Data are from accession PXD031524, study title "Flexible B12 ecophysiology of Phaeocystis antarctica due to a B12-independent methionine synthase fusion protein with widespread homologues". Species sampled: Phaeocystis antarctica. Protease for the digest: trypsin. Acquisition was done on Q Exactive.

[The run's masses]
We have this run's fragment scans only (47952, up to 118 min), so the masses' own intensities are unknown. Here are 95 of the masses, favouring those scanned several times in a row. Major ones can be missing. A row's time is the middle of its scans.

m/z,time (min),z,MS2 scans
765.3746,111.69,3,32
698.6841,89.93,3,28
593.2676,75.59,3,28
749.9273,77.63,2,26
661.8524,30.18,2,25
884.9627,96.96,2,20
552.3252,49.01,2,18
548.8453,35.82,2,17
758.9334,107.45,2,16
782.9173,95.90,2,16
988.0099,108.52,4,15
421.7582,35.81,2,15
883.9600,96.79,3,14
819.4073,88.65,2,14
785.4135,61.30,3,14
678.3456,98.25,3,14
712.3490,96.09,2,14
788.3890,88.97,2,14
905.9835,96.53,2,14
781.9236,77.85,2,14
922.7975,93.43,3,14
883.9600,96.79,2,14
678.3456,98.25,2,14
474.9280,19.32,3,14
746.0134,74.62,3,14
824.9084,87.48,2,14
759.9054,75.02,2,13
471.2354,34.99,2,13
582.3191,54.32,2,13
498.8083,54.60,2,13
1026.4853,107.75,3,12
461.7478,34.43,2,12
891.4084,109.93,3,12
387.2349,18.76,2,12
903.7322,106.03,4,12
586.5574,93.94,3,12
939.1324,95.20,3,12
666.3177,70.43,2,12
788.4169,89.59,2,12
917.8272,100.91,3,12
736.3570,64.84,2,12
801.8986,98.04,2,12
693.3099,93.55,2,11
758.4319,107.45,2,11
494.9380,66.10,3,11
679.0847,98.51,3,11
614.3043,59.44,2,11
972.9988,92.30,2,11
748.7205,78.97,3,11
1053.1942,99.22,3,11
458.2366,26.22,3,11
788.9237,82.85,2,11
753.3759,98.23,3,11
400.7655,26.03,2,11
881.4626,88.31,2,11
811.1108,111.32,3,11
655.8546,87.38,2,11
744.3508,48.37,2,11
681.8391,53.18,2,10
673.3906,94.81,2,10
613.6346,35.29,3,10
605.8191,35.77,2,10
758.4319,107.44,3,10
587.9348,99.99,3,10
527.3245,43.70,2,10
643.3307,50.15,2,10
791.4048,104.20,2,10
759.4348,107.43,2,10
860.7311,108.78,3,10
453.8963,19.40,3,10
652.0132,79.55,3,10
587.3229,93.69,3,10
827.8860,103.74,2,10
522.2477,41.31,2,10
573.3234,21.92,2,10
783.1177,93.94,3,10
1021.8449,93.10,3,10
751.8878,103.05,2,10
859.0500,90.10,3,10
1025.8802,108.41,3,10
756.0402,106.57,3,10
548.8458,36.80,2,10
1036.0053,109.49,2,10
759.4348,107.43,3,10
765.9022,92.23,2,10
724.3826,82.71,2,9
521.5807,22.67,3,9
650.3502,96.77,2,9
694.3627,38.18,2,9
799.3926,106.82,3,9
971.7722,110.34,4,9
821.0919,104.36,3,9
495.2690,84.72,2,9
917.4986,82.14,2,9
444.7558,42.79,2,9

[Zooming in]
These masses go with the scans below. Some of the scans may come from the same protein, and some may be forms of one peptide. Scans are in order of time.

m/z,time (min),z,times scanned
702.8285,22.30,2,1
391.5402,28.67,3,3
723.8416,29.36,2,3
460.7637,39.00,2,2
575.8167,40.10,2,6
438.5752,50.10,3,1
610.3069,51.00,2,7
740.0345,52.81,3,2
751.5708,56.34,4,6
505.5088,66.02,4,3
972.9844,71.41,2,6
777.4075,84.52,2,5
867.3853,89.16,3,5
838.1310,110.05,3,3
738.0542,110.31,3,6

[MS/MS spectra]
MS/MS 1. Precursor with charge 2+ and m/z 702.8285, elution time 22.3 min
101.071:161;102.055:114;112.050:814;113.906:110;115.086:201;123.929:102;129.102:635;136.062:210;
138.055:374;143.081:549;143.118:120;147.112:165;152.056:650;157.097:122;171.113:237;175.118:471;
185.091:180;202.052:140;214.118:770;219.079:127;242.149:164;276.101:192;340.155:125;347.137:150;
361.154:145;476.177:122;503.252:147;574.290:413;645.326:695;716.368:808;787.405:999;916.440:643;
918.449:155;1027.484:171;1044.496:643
Assigned peaks:
immonium Q: 101.071
immonium E: 102.055
a2: 115.086
b2: 143.081
y1: 175.118
b3: 214.118
int. AM[Oxidation]: 219.079
int. M[Oxidation]Q: 276.101
int. AM[Oxidation]Q: 347.137
b4: 361.154
int. AM[Oxidation]QE: 476.177
y4: 503.252
y5: 574.290
y6: 645.326
y7: 716.368
y8: 787.405
y9: 916.440
y10-NH3: 1027.484
y10: 1044.496
Match: AAAM[Oxidation]QEAAAAAQER
Confidence: 99%
Other contenders: none found
Protein: Prohibitin (PANT1444_LOCUS21611, A0A7S0NGF8)

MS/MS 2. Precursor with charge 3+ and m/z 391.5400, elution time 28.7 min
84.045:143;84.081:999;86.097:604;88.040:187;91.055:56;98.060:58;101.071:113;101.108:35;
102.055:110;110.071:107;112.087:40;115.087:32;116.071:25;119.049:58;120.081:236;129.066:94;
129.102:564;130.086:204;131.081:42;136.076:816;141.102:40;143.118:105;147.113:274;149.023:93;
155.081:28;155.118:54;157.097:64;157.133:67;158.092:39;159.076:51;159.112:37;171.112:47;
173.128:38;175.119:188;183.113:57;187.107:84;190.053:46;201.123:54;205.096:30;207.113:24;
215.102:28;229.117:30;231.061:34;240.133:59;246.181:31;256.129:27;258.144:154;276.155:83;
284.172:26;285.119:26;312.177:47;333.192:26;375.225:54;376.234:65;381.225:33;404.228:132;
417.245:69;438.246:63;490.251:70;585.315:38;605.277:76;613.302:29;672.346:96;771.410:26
Assigned peaks:
immonium K-NH3: 84.081
immonium K: 101.108
immonium H: 110.071
immonium F: 120.081
a2: 129.102
y1-NH3: 130.086
y1: 147.113
b2: 157.097
y2: 284.172
y3: 381.225
y4: 438.246
y5: 585.315
y6: 672.346
y7: 771.410
Match: VGASSVSFGPHK
Confidence: 99%
Other contenders: none found
Protein: EF-hand domain-containing protein (PANT1444_LOCUS16359, A0A7S0F3S2)
Probably mixed in: KFGAYDDVEK, charge 3, m/z 391.19; its peaks: y2 276.155, b3 333.192, y3 375.225, b4 404.228, y4 490.251, y5 605.277

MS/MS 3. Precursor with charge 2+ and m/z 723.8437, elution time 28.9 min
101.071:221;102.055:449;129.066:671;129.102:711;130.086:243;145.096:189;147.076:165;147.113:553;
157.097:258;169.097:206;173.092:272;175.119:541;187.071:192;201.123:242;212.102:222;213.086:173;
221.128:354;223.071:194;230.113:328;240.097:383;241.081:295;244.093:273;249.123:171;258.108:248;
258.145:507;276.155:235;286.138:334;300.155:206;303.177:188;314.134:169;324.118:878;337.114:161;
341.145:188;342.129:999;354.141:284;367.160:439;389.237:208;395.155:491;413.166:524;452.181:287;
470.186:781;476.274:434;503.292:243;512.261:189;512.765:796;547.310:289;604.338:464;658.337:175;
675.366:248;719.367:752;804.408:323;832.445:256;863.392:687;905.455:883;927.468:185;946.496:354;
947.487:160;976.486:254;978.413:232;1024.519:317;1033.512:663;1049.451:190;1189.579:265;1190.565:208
Assigned peaks:
immonium Q: 101.071
a1: 102.055
y1: 175.119
a2: 230.113
b2-H2O: 240.097
b2-NH3: 241.081
b2: 258.108
y2: 303.177
b3-H2O: 354.141
y4: 503.292
y5: 604.338
y6: 719.367
y7: 832.445
y8: 946.496
y10: 1189.579
Match: EQNENIDTSLQR
Confidence: 99%
Other contenders: none found
Protein: t-SNARE coiled-coil homology domain-containing protein (PANT1444_LOCUS10805, A0A7S0HMD8)

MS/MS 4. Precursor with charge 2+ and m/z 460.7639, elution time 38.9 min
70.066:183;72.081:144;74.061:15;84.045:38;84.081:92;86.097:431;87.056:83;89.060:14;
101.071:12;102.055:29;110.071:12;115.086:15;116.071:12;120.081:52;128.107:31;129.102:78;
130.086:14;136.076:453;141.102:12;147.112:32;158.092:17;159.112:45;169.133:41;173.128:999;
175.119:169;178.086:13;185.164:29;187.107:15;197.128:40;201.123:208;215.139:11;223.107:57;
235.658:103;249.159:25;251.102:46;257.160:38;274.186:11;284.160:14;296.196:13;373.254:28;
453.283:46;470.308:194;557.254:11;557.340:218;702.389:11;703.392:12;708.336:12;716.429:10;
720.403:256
Assigned peaks:
immonium P: 70.066
immonium V: 72.081
immonium L/I: 86.097
immonium Y: 136.076
y1-NH3: 158.092
int. PV-CO: 169.133
a2: 173.128
y1: 175.119
int. PV: 197.128
b2: 201.123
int. YS-CO: 223.107
y4^2: 235.658
int. YS: 251.102
y2-NH3: 257.160
y2: 274.186
int. SPV: 284.160
int. PVV: 296.196
y3: 373.254
y4-NH3: 453.283
y4: 470.308
y5: 557.340
y6-H2O: 702.389
y6: 720.403
Match: SLYSPVVR
Confidence: 99%
Other contenders: none found
Protein: DUF305 domain-containing protein (PANT1444_LOCUS1971, A0A7S0DZK3)

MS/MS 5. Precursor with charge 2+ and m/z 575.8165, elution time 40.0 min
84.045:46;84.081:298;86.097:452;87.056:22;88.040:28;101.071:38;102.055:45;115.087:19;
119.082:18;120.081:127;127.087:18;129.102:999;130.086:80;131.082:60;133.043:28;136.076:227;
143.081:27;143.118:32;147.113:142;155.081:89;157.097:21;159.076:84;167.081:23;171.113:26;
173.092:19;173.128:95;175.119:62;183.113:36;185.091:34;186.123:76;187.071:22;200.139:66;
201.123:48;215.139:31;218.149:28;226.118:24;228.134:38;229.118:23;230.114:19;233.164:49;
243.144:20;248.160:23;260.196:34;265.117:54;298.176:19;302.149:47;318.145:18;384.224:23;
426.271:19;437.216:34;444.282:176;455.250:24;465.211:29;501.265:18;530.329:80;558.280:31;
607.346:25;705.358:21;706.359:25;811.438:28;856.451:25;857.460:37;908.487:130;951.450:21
Assigned peaks:
immonium K-NH3: 84.081
immonium L/I: 86.097
a2: 87.056
immonium F: 120.081
y1-H2O: 129.102
y1-NH3: 130.086
immonium Y: 136.076
y1: 147.113
b3-NH3: 226.118
b3: 243.144
y2: 260.196
int. PSL: 298.176
int. PGF: 302.149
y4-H2O: 426.271
b9-H2O^2: 437.216
y4: 444.282
int. PGFY: 465.211
y5: 607.346
y7: 811.438
y8: 908.487
Match: GGKPGFYPSLK
Confidence: 99%
Other contenders: none found
Protein: Chlorophyll a-b binding protein, chloroplastic (PANT1444_LOCUS19392, A0A7S0I1P5)

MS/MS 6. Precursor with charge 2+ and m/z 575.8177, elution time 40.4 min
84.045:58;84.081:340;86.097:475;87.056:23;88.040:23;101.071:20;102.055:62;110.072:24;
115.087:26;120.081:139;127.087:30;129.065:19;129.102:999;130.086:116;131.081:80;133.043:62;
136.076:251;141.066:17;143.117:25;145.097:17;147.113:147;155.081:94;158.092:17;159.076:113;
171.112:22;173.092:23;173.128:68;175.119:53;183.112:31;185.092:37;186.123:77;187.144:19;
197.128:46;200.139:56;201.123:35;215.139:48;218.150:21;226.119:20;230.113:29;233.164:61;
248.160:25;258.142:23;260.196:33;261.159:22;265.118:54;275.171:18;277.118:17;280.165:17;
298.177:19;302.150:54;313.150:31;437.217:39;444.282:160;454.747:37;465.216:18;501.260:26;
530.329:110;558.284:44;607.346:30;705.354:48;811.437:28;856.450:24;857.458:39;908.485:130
The same precursor as scan 5 and at about the same time. Recurring here: scan 5's y1, y2, y4, y5, y7 and y8.
Assigned peaks:
immonium K-NH3: 84.081
immonium L/I: 86.097
a2: 87.056
immonium F: 120.081
y1-H2O: 129.102
y1-NH3: 130.086
immonium Y: 136.076
y1: 147.113
b3-NH3: 226.119
y2: 260.196
int. PSL-H2O: 280.165
int. PSL: 298.177
int. PGF: 302.150
b9-H2O^2: 437.217
y4: 444.282
y8^2: 454.747
int. PGFY: 465.216
y5: 607.346
y7: 811.437
y8: 908.485
Match: GGKPGFYPSLK
Confidence: 99%
Other contenders: none found
Protein: Chlorophyll a-b binding protein, chloroplastic (PANT1444_LOCUS19392, A0A7S0I1P5)

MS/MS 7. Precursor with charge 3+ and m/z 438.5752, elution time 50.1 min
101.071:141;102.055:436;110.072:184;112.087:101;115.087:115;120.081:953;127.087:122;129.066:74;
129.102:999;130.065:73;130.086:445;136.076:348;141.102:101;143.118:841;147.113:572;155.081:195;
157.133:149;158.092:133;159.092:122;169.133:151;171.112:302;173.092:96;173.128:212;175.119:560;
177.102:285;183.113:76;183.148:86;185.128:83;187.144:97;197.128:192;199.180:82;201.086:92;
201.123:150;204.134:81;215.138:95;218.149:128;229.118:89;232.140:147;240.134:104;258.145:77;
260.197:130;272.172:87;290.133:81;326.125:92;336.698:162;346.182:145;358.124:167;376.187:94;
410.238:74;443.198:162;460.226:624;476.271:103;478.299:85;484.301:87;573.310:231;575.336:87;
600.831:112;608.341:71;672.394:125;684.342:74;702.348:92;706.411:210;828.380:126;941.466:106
Assigned peaks:
a1: 102.055
immonium R-NH3: 112.087
y1-NH3: 158.092
y1: 175.119
y2: 232.140
b2-H2O: 240.134
b2: 258.145
y3: 346.182
b4-H2O: 410.238
y4-NH3: 443.198
y4: 460.226
y5: 573.310
y6-H2O: 684.342
y6: 702.348
Match: EKGLLAEINNGR
Confidence: 90%
Other contenders: none found
Protein: Chlorophyll a-b binding protein, chloroplastic (PANT1444_LOCUS19392, A0A7S0I1P5)

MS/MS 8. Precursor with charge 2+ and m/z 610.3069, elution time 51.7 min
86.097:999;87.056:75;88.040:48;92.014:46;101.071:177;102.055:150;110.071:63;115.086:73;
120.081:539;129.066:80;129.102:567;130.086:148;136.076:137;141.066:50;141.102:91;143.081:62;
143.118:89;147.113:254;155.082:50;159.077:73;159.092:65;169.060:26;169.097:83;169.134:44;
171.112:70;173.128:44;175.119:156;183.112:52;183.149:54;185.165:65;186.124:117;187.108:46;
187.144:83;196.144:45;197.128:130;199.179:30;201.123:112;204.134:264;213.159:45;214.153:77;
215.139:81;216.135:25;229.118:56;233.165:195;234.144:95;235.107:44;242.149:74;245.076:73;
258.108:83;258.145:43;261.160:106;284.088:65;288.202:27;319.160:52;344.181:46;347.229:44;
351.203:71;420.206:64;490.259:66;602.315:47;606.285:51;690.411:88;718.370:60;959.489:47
Assigned peaks:
immonium L/I: 86.097
immonium D: 88.040
a1: 102.055
y1-H2O: 129.102
y1-NH3: 130.086
y1: 147.113
a2: 159.077
b2-H2O: 169.060
y2-H2O: 216.135
y2: 234.144
b3-H2O: 284.088
int. TLE: 344.181
y3: 347.229
y6: 690.411
Match: EGDEVTLEISK
Confidence: 90%
Other contenders: none found
Protein: Pyruvate carboxylase (PANT1444_LOCUS3709, A0A7S0HFK9)

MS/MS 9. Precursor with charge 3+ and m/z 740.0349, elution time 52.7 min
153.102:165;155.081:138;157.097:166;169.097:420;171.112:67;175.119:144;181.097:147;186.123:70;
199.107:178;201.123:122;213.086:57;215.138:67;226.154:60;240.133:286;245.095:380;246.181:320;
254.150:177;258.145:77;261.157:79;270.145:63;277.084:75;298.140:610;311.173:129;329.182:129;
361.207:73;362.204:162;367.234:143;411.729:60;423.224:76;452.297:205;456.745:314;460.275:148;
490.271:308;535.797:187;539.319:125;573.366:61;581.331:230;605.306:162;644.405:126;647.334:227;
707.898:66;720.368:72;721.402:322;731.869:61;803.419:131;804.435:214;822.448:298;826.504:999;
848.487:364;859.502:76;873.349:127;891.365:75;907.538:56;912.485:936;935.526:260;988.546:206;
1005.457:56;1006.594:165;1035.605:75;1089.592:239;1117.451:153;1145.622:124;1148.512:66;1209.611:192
Assigned peaks:
b2-H2O: 240.133
y2: 246.181
int. PGV: 254.150
b2: 258.145
b3-H2O: 311.173
b3: 329.182
y3: 361.207
int. PGVI: 367.234
y4: 460.275
y10^2: 535.797
y5: 573.366
int. PGVIVD: 581.331
y14^2: 707.898
y8: 826.504
b9-H2O: 873.349
b9: 891.365
y10-CH4SO: 1006.594
b12: 1148.512
Match: EKATSDDGSIGSPM[Oxidation]PGVIVDVK
Confidence: 90%
Other contenders: none found
Protein: Pyruvate carboxylase (PANT1444_LOCUS3709, A0A7S0HFK9)

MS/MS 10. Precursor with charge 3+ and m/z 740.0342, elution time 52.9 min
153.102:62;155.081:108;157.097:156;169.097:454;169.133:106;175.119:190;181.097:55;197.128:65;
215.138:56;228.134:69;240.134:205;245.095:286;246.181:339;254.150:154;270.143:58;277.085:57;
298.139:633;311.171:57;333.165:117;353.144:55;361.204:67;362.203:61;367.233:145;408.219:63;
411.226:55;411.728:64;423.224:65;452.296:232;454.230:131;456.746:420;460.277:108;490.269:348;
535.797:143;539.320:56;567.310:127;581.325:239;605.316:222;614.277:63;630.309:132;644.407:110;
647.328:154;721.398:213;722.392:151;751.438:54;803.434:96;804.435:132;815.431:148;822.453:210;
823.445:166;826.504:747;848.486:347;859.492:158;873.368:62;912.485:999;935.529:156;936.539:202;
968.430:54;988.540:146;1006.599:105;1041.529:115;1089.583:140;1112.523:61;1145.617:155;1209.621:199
The same precursor as scan 9 and at about the same time. Recurring here: that scan's y2, y4, y8 and y10^2.
Assigned peaks:
b2-H2O: 240.134
y2: 246.181
b3-H2O: 311.171
y4: 460.277
y10^2: 535.797
b6-H2O: 614.277
y8: 826.504
y10-CH4SO: 1006.599
Match: EKATSDDGSIGSPM[Oxidation]PGVIVDVK
Confidence: 60%
Other contenders: none found
Protein: Pyruvate carboxylase (PANT1444_LOCUS3709, A0A7S0HFK9), if the peptide is right

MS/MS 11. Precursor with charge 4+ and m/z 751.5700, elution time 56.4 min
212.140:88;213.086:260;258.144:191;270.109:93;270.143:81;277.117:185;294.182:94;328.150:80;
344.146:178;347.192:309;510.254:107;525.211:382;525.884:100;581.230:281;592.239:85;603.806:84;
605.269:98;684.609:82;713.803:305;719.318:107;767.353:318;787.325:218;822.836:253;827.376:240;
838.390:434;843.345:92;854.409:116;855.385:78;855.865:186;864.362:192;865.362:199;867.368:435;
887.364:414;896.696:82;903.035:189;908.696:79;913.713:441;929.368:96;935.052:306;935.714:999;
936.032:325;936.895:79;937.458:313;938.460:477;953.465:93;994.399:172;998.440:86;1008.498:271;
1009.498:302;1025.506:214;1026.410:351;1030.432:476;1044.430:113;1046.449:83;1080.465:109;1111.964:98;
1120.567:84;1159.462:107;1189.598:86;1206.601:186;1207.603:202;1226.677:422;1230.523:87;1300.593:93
Assigned peaks:
y2-H2O: 258.144
int. PDG: 270.109
y3: 347.192
int. PDGSSH: 581.230
y5: 605.269
y20^3: 787.325
b23^3: 843.345
y23^3: 864.362
y7: 867.368
b17^2: 887.364
y25^3: 935.052
y8: 1030.432
y19^2: 1111.964
y9: 1159.462
y10: 1230.523
Match: SLPDGSSHYEGRPGADM[Oxidation]AEYDFEEAEK
Confidence: 90%
Other contenders: none found
Protein: Pyruvate carboxylase (PANT1444_LOCUS3709, A0A7S0HFK9)

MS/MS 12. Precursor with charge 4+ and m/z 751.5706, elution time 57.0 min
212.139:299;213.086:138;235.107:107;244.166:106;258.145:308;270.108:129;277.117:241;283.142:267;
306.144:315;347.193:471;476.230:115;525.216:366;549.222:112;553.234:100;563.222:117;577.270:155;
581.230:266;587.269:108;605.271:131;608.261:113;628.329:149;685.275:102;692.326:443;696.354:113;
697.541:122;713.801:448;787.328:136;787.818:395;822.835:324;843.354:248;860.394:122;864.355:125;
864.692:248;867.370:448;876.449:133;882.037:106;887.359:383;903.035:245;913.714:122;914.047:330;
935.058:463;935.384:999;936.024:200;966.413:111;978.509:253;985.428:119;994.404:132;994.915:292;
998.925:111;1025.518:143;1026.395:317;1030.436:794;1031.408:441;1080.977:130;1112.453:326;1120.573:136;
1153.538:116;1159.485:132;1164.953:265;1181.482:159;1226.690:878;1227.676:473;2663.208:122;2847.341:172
Same precursor as scan 11. The peaks in common include scan 11's y3, y5, y7, y8, y9, y20^3, y23^3 and y25^3.
Assigned peaks:
y2-H2O: 258.145
int. PDG: 270.108
y3: 347.193
y4: 476.230
int. PDGSSH: 581.230
y5-H2O: 587.269
y5: 605.271
b13^2: 692.326
y20^3: 787.328
b23^3: 843.354
y23^3: 864.355
y23^3+i: 864.692
y7: 867.370
y25^3: 935.058
y8: 1030.436
b11-H2O: 1112.453
y9: 1159.485
Match: SLPDGSSHYEGRPGADM[Oxidation]AEYDFEEAEK
Confidence: 90%
Other contenders: none found
Protein: Pyruvate carboxylase (PANT1444_LOCUS3709, A0A7S0HFK9)

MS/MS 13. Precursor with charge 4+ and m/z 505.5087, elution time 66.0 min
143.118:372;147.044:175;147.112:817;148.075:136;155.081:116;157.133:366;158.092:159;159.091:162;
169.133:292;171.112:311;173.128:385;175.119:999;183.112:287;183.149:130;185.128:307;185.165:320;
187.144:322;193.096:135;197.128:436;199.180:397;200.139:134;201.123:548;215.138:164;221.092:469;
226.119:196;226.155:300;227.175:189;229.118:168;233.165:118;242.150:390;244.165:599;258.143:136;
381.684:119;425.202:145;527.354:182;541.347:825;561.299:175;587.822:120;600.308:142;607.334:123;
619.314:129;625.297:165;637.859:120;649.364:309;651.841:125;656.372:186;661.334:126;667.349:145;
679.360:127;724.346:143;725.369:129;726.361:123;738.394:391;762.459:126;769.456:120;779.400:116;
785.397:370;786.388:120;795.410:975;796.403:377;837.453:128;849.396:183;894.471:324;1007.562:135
Assigned peaks:
y1: 147.112
a2: 193.096
b2: 221.092
y2-H2O: 226.155
y2: 244.165
y6^2: 381.684
y7^2: 425.202
y5-CH4SO: 561.299
y16^3: 600.308
y17^3: 619.314
y5: 625.297
y13^2: 779.400
y7-CH4SO: 785.397
y7: 849.396
Match: YGAGIRPQDVLSHAM[Oxidation]YPK
Confidence: 90%
Other contenders: none found
Protein: Pyruvate carboxylase (PANT1444_LOCUS3709, A0A7S0HFK9)

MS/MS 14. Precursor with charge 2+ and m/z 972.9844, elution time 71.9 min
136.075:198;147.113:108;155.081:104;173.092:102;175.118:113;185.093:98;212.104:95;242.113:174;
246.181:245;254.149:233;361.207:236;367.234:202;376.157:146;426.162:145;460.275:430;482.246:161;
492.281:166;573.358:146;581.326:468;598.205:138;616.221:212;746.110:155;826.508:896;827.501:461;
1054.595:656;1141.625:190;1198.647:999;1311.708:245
Against scan 9, the neutral mass is about 273.13 Da lighter. The peaks in common include scan 9's y2, y3, y4, y5 and y8.
Assigned peaks:
y1: 147.113
b2-H2O: 155.081
b2: 173.092
int. SP: 185.093
b3-H2O: 242.113
y2: 246.181
int. PGV: 254.149
y3: 361.207
int. PGVI: 367.234
y4: 460.275
int. PMPGV: 482.246
y5: 573.358
int. PGVIVD: 581.326
b7-H2O: 616.221
y8: 826.508
y10: 1054.595
y11: 1141.625
y12: 1198.647
Match: ATSDDGSIGSPMPGVIVDVK
Confidence: 99%
Other contenders: none found
Protein: Pyruvate carboxylase (PANT1444_LOCUS3709, A0A7S0HFK9)

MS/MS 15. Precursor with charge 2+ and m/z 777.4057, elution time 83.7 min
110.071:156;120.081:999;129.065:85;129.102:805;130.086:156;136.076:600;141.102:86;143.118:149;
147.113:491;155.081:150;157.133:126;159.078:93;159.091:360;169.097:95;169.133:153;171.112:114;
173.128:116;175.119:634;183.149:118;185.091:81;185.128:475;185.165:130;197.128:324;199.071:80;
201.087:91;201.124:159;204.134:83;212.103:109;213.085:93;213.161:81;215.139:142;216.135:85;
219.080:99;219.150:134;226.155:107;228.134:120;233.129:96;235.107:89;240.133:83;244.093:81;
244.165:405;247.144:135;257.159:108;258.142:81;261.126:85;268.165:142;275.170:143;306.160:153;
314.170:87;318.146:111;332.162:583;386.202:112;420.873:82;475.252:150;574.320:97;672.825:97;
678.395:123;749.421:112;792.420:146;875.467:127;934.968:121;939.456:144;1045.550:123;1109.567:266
Assigned peaks:
immonium F: 120.081
y1-H2O: 129.102
y1-NH3: 130.086
y1: 147.113
a2: 157.133
b2: 185.128
y2-H2O: 257.159
y2-NH3: 258.142
b3-CH4SO: 268.165
y2: 275.170
int. M[Oxidation]LG: 318.146
b3: 332.162
y3-H2O: 386.202
y4: 475.252
y5: 574.320
y7: 792.420
y8-CH4SO: 875.467
y8: 939.456
y10: 1109.567
Match: LAM[Oxidation]LGIM[Oxidation]AFVAEQK
Confidence: 99%
Other contenders: none found
Protein: Chlorophyll a-b binding protein, chloroplastic (PANT1444_LOCUS19392, A0A7S0I1P5)

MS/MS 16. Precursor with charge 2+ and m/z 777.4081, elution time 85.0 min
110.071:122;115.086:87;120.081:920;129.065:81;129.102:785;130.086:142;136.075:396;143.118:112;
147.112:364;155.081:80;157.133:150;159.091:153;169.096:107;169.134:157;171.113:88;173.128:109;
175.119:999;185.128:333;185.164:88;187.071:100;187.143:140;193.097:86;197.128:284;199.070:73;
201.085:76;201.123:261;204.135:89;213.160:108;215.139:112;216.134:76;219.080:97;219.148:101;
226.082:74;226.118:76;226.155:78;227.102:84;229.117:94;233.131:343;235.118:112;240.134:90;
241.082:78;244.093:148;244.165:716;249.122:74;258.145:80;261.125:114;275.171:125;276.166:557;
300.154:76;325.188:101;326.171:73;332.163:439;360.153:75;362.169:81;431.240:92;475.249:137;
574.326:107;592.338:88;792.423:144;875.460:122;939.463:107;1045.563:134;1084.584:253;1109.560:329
The same precursor as scan 15. Recurring here: that scan's b2, b3, y1, y2, y4, y7, y8 and y10.
Assigned peaks:
immonium F: 120.081
y1-H2O: 129.102
y1-NH3: 130.086
y1: 147.112
a2: 157.133
b2: 185.128
y2-NH3: 258.145
y2: 275.171
int. VAE: 300.154
b3: 332.163
y4: 475.249
y7: 792.423
y8-CH4SO: 875.460
y8: 939.463
y10-CH4SO: 1045.563
y10: 1109.560
Match: LAM[Oxidation]LGIM[Oxidation]AFVAEQK
Confidence: 99%
Other contenders: none found
Protein: Chlorophyll a-b binding protein, chloroplastic (PANT1444_LOCUS19392, A0A7S0I1P5)

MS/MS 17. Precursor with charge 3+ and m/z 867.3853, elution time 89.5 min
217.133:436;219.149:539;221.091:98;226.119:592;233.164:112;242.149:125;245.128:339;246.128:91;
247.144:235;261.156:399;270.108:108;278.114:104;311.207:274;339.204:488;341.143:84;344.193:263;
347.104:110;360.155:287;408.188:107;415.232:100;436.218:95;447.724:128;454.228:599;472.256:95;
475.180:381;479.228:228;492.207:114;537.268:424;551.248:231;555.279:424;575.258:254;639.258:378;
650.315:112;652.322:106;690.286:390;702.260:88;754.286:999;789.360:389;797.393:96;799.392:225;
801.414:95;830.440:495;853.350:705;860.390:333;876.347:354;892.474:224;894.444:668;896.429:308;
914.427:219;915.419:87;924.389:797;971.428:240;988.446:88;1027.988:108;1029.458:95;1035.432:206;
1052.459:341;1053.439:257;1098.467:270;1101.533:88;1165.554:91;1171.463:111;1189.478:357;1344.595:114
Assigned peaks:
a2: 219.149
int. PGA: 226.119
int. GAI: 242.149
b2: 247.144
y2: 261.156
int. PGAI: 339.204
b3: 344.193
int. DC[Carbamidomethyl]A: 347.104
int. PFD: 360.155
y3: 408.188
y4-CH4SO: 415.232
int. PGAID: 454.228
b5: 472.256
int. PFDD: 475.180
y4: 479.228
int. PGAIDT: 555.279
y5-CH4SO: 575.258
y5: 639.258
y6-CH4SO: 690.286
y6: 754.286
y7-CH4SO: 789.360
b8: 801.414
y7: 853.350
y8-CH4SO: 860.390
y8: 924.389
y9-CH4SO: 988.446
y9-NH3: 1035.432
y9: 1052.459
y10-CH4SO: 1101.533
Match: FVPGAIDTPFDDC[Carbamidomethyl]LQAVDC[Carbamidomethyl]AM[Oxidation]NK
Confidence: 99%
Other contenders: none found
Protein: DUF305 domain-containing protein (PANT1444_LOCUS1971, A0A7S0DZK3)

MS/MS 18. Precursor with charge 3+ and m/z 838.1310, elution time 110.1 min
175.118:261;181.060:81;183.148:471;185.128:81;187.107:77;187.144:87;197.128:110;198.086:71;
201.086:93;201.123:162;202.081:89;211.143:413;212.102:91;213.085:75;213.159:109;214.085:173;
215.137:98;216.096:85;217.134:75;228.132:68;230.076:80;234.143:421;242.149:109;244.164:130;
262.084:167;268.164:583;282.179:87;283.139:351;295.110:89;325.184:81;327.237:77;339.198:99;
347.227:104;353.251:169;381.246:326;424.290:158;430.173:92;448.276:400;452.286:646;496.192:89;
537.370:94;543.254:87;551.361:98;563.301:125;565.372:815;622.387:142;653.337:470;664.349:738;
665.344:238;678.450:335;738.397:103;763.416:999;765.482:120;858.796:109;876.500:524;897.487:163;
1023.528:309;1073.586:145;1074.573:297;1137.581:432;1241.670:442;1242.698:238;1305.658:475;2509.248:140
Assigned peaks:
int. PL-CO: 183.148
int. LA: 185.128
int. TL-CO: 187.144
int. VP: 197.128
int. LS: 201.123
int. SN: 202.081
int. PL: 211.143
int. NP: 212.102
int. IV: 213.159
int. TL: 215.137
y2: 234.143
int. GLA: 242.149
int. NM[Oxidation]: 262.084
b3: 268.164
int. NPA: 283.139
y3: 347.227
a4: 353.251
b4: 381.246
int. PANM[Oxidation]: 430.173
y4: 448.276
int. PLGLA: 452.286
int. PANM[Oxidation]I: 543.254
b6: 551.361
y5: 563.301
int. PLGLAL: 565.372
b7: 622.387
y12^2: 653.337
y6: 664.349
y7: 763.416
y8: 876.500
y9: 1023.528
y10-CH4SO: 1073.586
y10: 1137.581
y12-CH4SO: 1241.670
y12: 1305.658
Match: AVPLGLALLSASNPANM[Oxidation]IVTDTLSK
Confidence: 99%
Other contenders: none found
Protein: 26S proteasome non-ATPase regulatory subunit RPN1 C-terminal domain-containing protein (PANT1444_LOCUS9254, A0A7S0HML4)

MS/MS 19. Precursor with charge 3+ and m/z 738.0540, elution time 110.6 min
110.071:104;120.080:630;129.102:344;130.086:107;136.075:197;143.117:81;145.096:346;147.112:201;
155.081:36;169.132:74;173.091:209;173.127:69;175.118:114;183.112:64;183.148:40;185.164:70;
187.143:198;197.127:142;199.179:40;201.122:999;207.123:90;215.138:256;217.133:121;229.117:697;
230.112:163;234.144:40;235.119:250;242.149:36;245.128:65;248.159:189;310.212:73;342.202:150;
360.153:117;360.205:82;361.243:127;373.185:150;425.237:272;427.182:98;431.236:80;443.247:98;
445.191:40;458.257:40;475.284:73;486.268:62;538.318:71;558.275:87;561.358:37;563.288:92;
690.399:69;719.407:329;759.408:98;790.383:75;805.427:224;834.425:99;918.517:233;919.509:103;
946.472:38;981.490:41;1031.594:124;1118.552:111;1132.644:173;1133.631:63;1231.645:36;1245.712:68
Assigned peaks:
immonium H: 110.071
immonium F: 120.080
y1-H2O: 129.102
y1-NH3: 130.086
a2: 145.096
y1: 147.112
b2-H2O: 155.081
b2: 173.091
b3: 230.112
y2: 234.144
int. PFD: 360.153
y6^2: 360.205
int. PFQ: 373.185
int. VPHP: 431.236
y4-NH3: 458.257
y4: 475.284
int. PFQL: 486.268
b6: 563.288
y6: 719.407
b8: 759.408
y7: 834.425
y8: 981.490
b11: 1118.552
b12: 1231.645
Match: TAGVPHPVPFDLFDPFQLSK
Confidence: 99%
Other contenders: none found
Protein: a variant or close relative of Chlorophyll a-b binding protein, chloroplastic (PANT1444_LOCUS19392, A0A7S0I1P5)
Probably mixed in: DILTLLDESLITK, charge 2, m/z 737.42; its peaks: b2 229.117, y2 248.159, b3 342.202, y3 361.243, b4 443.247, y5 561.358, y6 690.399, y7 805.427, y9 1031.594, y10 1132.644

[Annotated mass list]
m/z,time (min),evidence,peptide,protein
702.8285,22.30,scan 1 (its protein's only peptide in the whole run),AAAM[Oxidation]QEAAAAAQER,Prohibitin (A0A7S0NGF8) (rests on one peptide)
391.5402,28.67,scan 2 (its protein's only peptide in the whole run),VGASSVSFGPHK,EF-hand domain-containing protein (A0A7S0F3S2) (rests on one peptide)
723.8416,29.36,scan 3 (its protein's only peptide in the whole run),EQNENIDTSLQR,t-SNARE coiled-coil homology domain-containing protein (A0A7S0HMD8) (rests on one peptide)
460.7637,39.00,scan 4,SLYSPVVR,DUF305 domain-containing protein (A0A7S0DZK3)
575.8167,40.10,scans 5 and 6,GGKPGFYPSLK,"Chlorophyll a-b binding protein, chloroplastic (A0A7S0I1P5)"
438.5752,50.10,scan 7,EKGLLAEINNGR,"Chlorophyll a-b binding protein, chloroplastic (A0A7S0I1P5)"
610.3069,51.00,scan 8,EGDEVTLEISK,Pyruvate carboxylase (A0A7S0HFK9)
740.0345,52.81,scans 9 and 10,EKATSDDGSIGSPM[Oxidation]PGVIVDVK,Pyruvate carboxylase (A0A7S0HFK9)
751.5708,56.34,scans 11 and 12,SLPDGSSHYEGRPGADM[Oxidation]AEYDFEEAEK,Pyruvate carboxylase (A0A7S0HFK9)
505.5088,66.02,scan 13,YGAGIRPQDVLSHAM[Oxidation]YPK,Pyruvate carboxylase (A0A7S0HFK9)
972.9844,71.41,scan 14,ATSDDGSIGSPMPGVIVDVK,Pyruvate carboxylase (A0A7S0HFK9)
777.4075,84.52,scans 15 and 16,LAM[Oxidation]LGIM[Oxidation]AFVAEQK,"Chlorophyll a-b binding protein, chloroplastic (A0A7S0I1P5)"
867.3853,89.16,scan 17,FVPGAIDTPFDDC[Carbamidomethyl]LQAVDC[Carbamidomethyl]AM[Oxidation]NK,DUF305 domain-containing protein (A0A7S0DZK3)
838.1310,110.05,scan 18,AVPLGLALLSASNPANM[Oxidation]IVTDTLSK,26S proteasome non-ATPase regulatory subunit RPN1 C-terminal domain-containing protein (A0A7S0HML4)
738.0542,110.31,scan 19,TAGVPHPVPFDLFDPFQLSK,"a variant or close relative of Chlorophyll a-b binding protein, chloroplastic (A0A7S0I1P5)"

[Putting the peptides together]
- Scans 4 and 17: 2 peptides of DUF305 domain-containing protein (PANT1444_LOCUS1971, A0A7S0DZK3). These scans cover residues 252-259 and 286-308 of its 434 residues.
- Scans 5, 6, 7, 15, 16 and 19: 4 peptides of Chlorophyll a-b binding protein, chloroplastic (PANT1444_LOCUS19392, A0A7S0I1P5) or of its close relatives.
- Scans 8, 9, 11, 12, 13 and 14: 5 peptides of Pyruvate carboxylase (PANT1444_LOCUS3709, A0A7S0HFK9). These scans cover residues 992-1018, 1024-1041, 1070-1080 and 1129-1150 of its 1209 residues. Scan 10 may belong here too.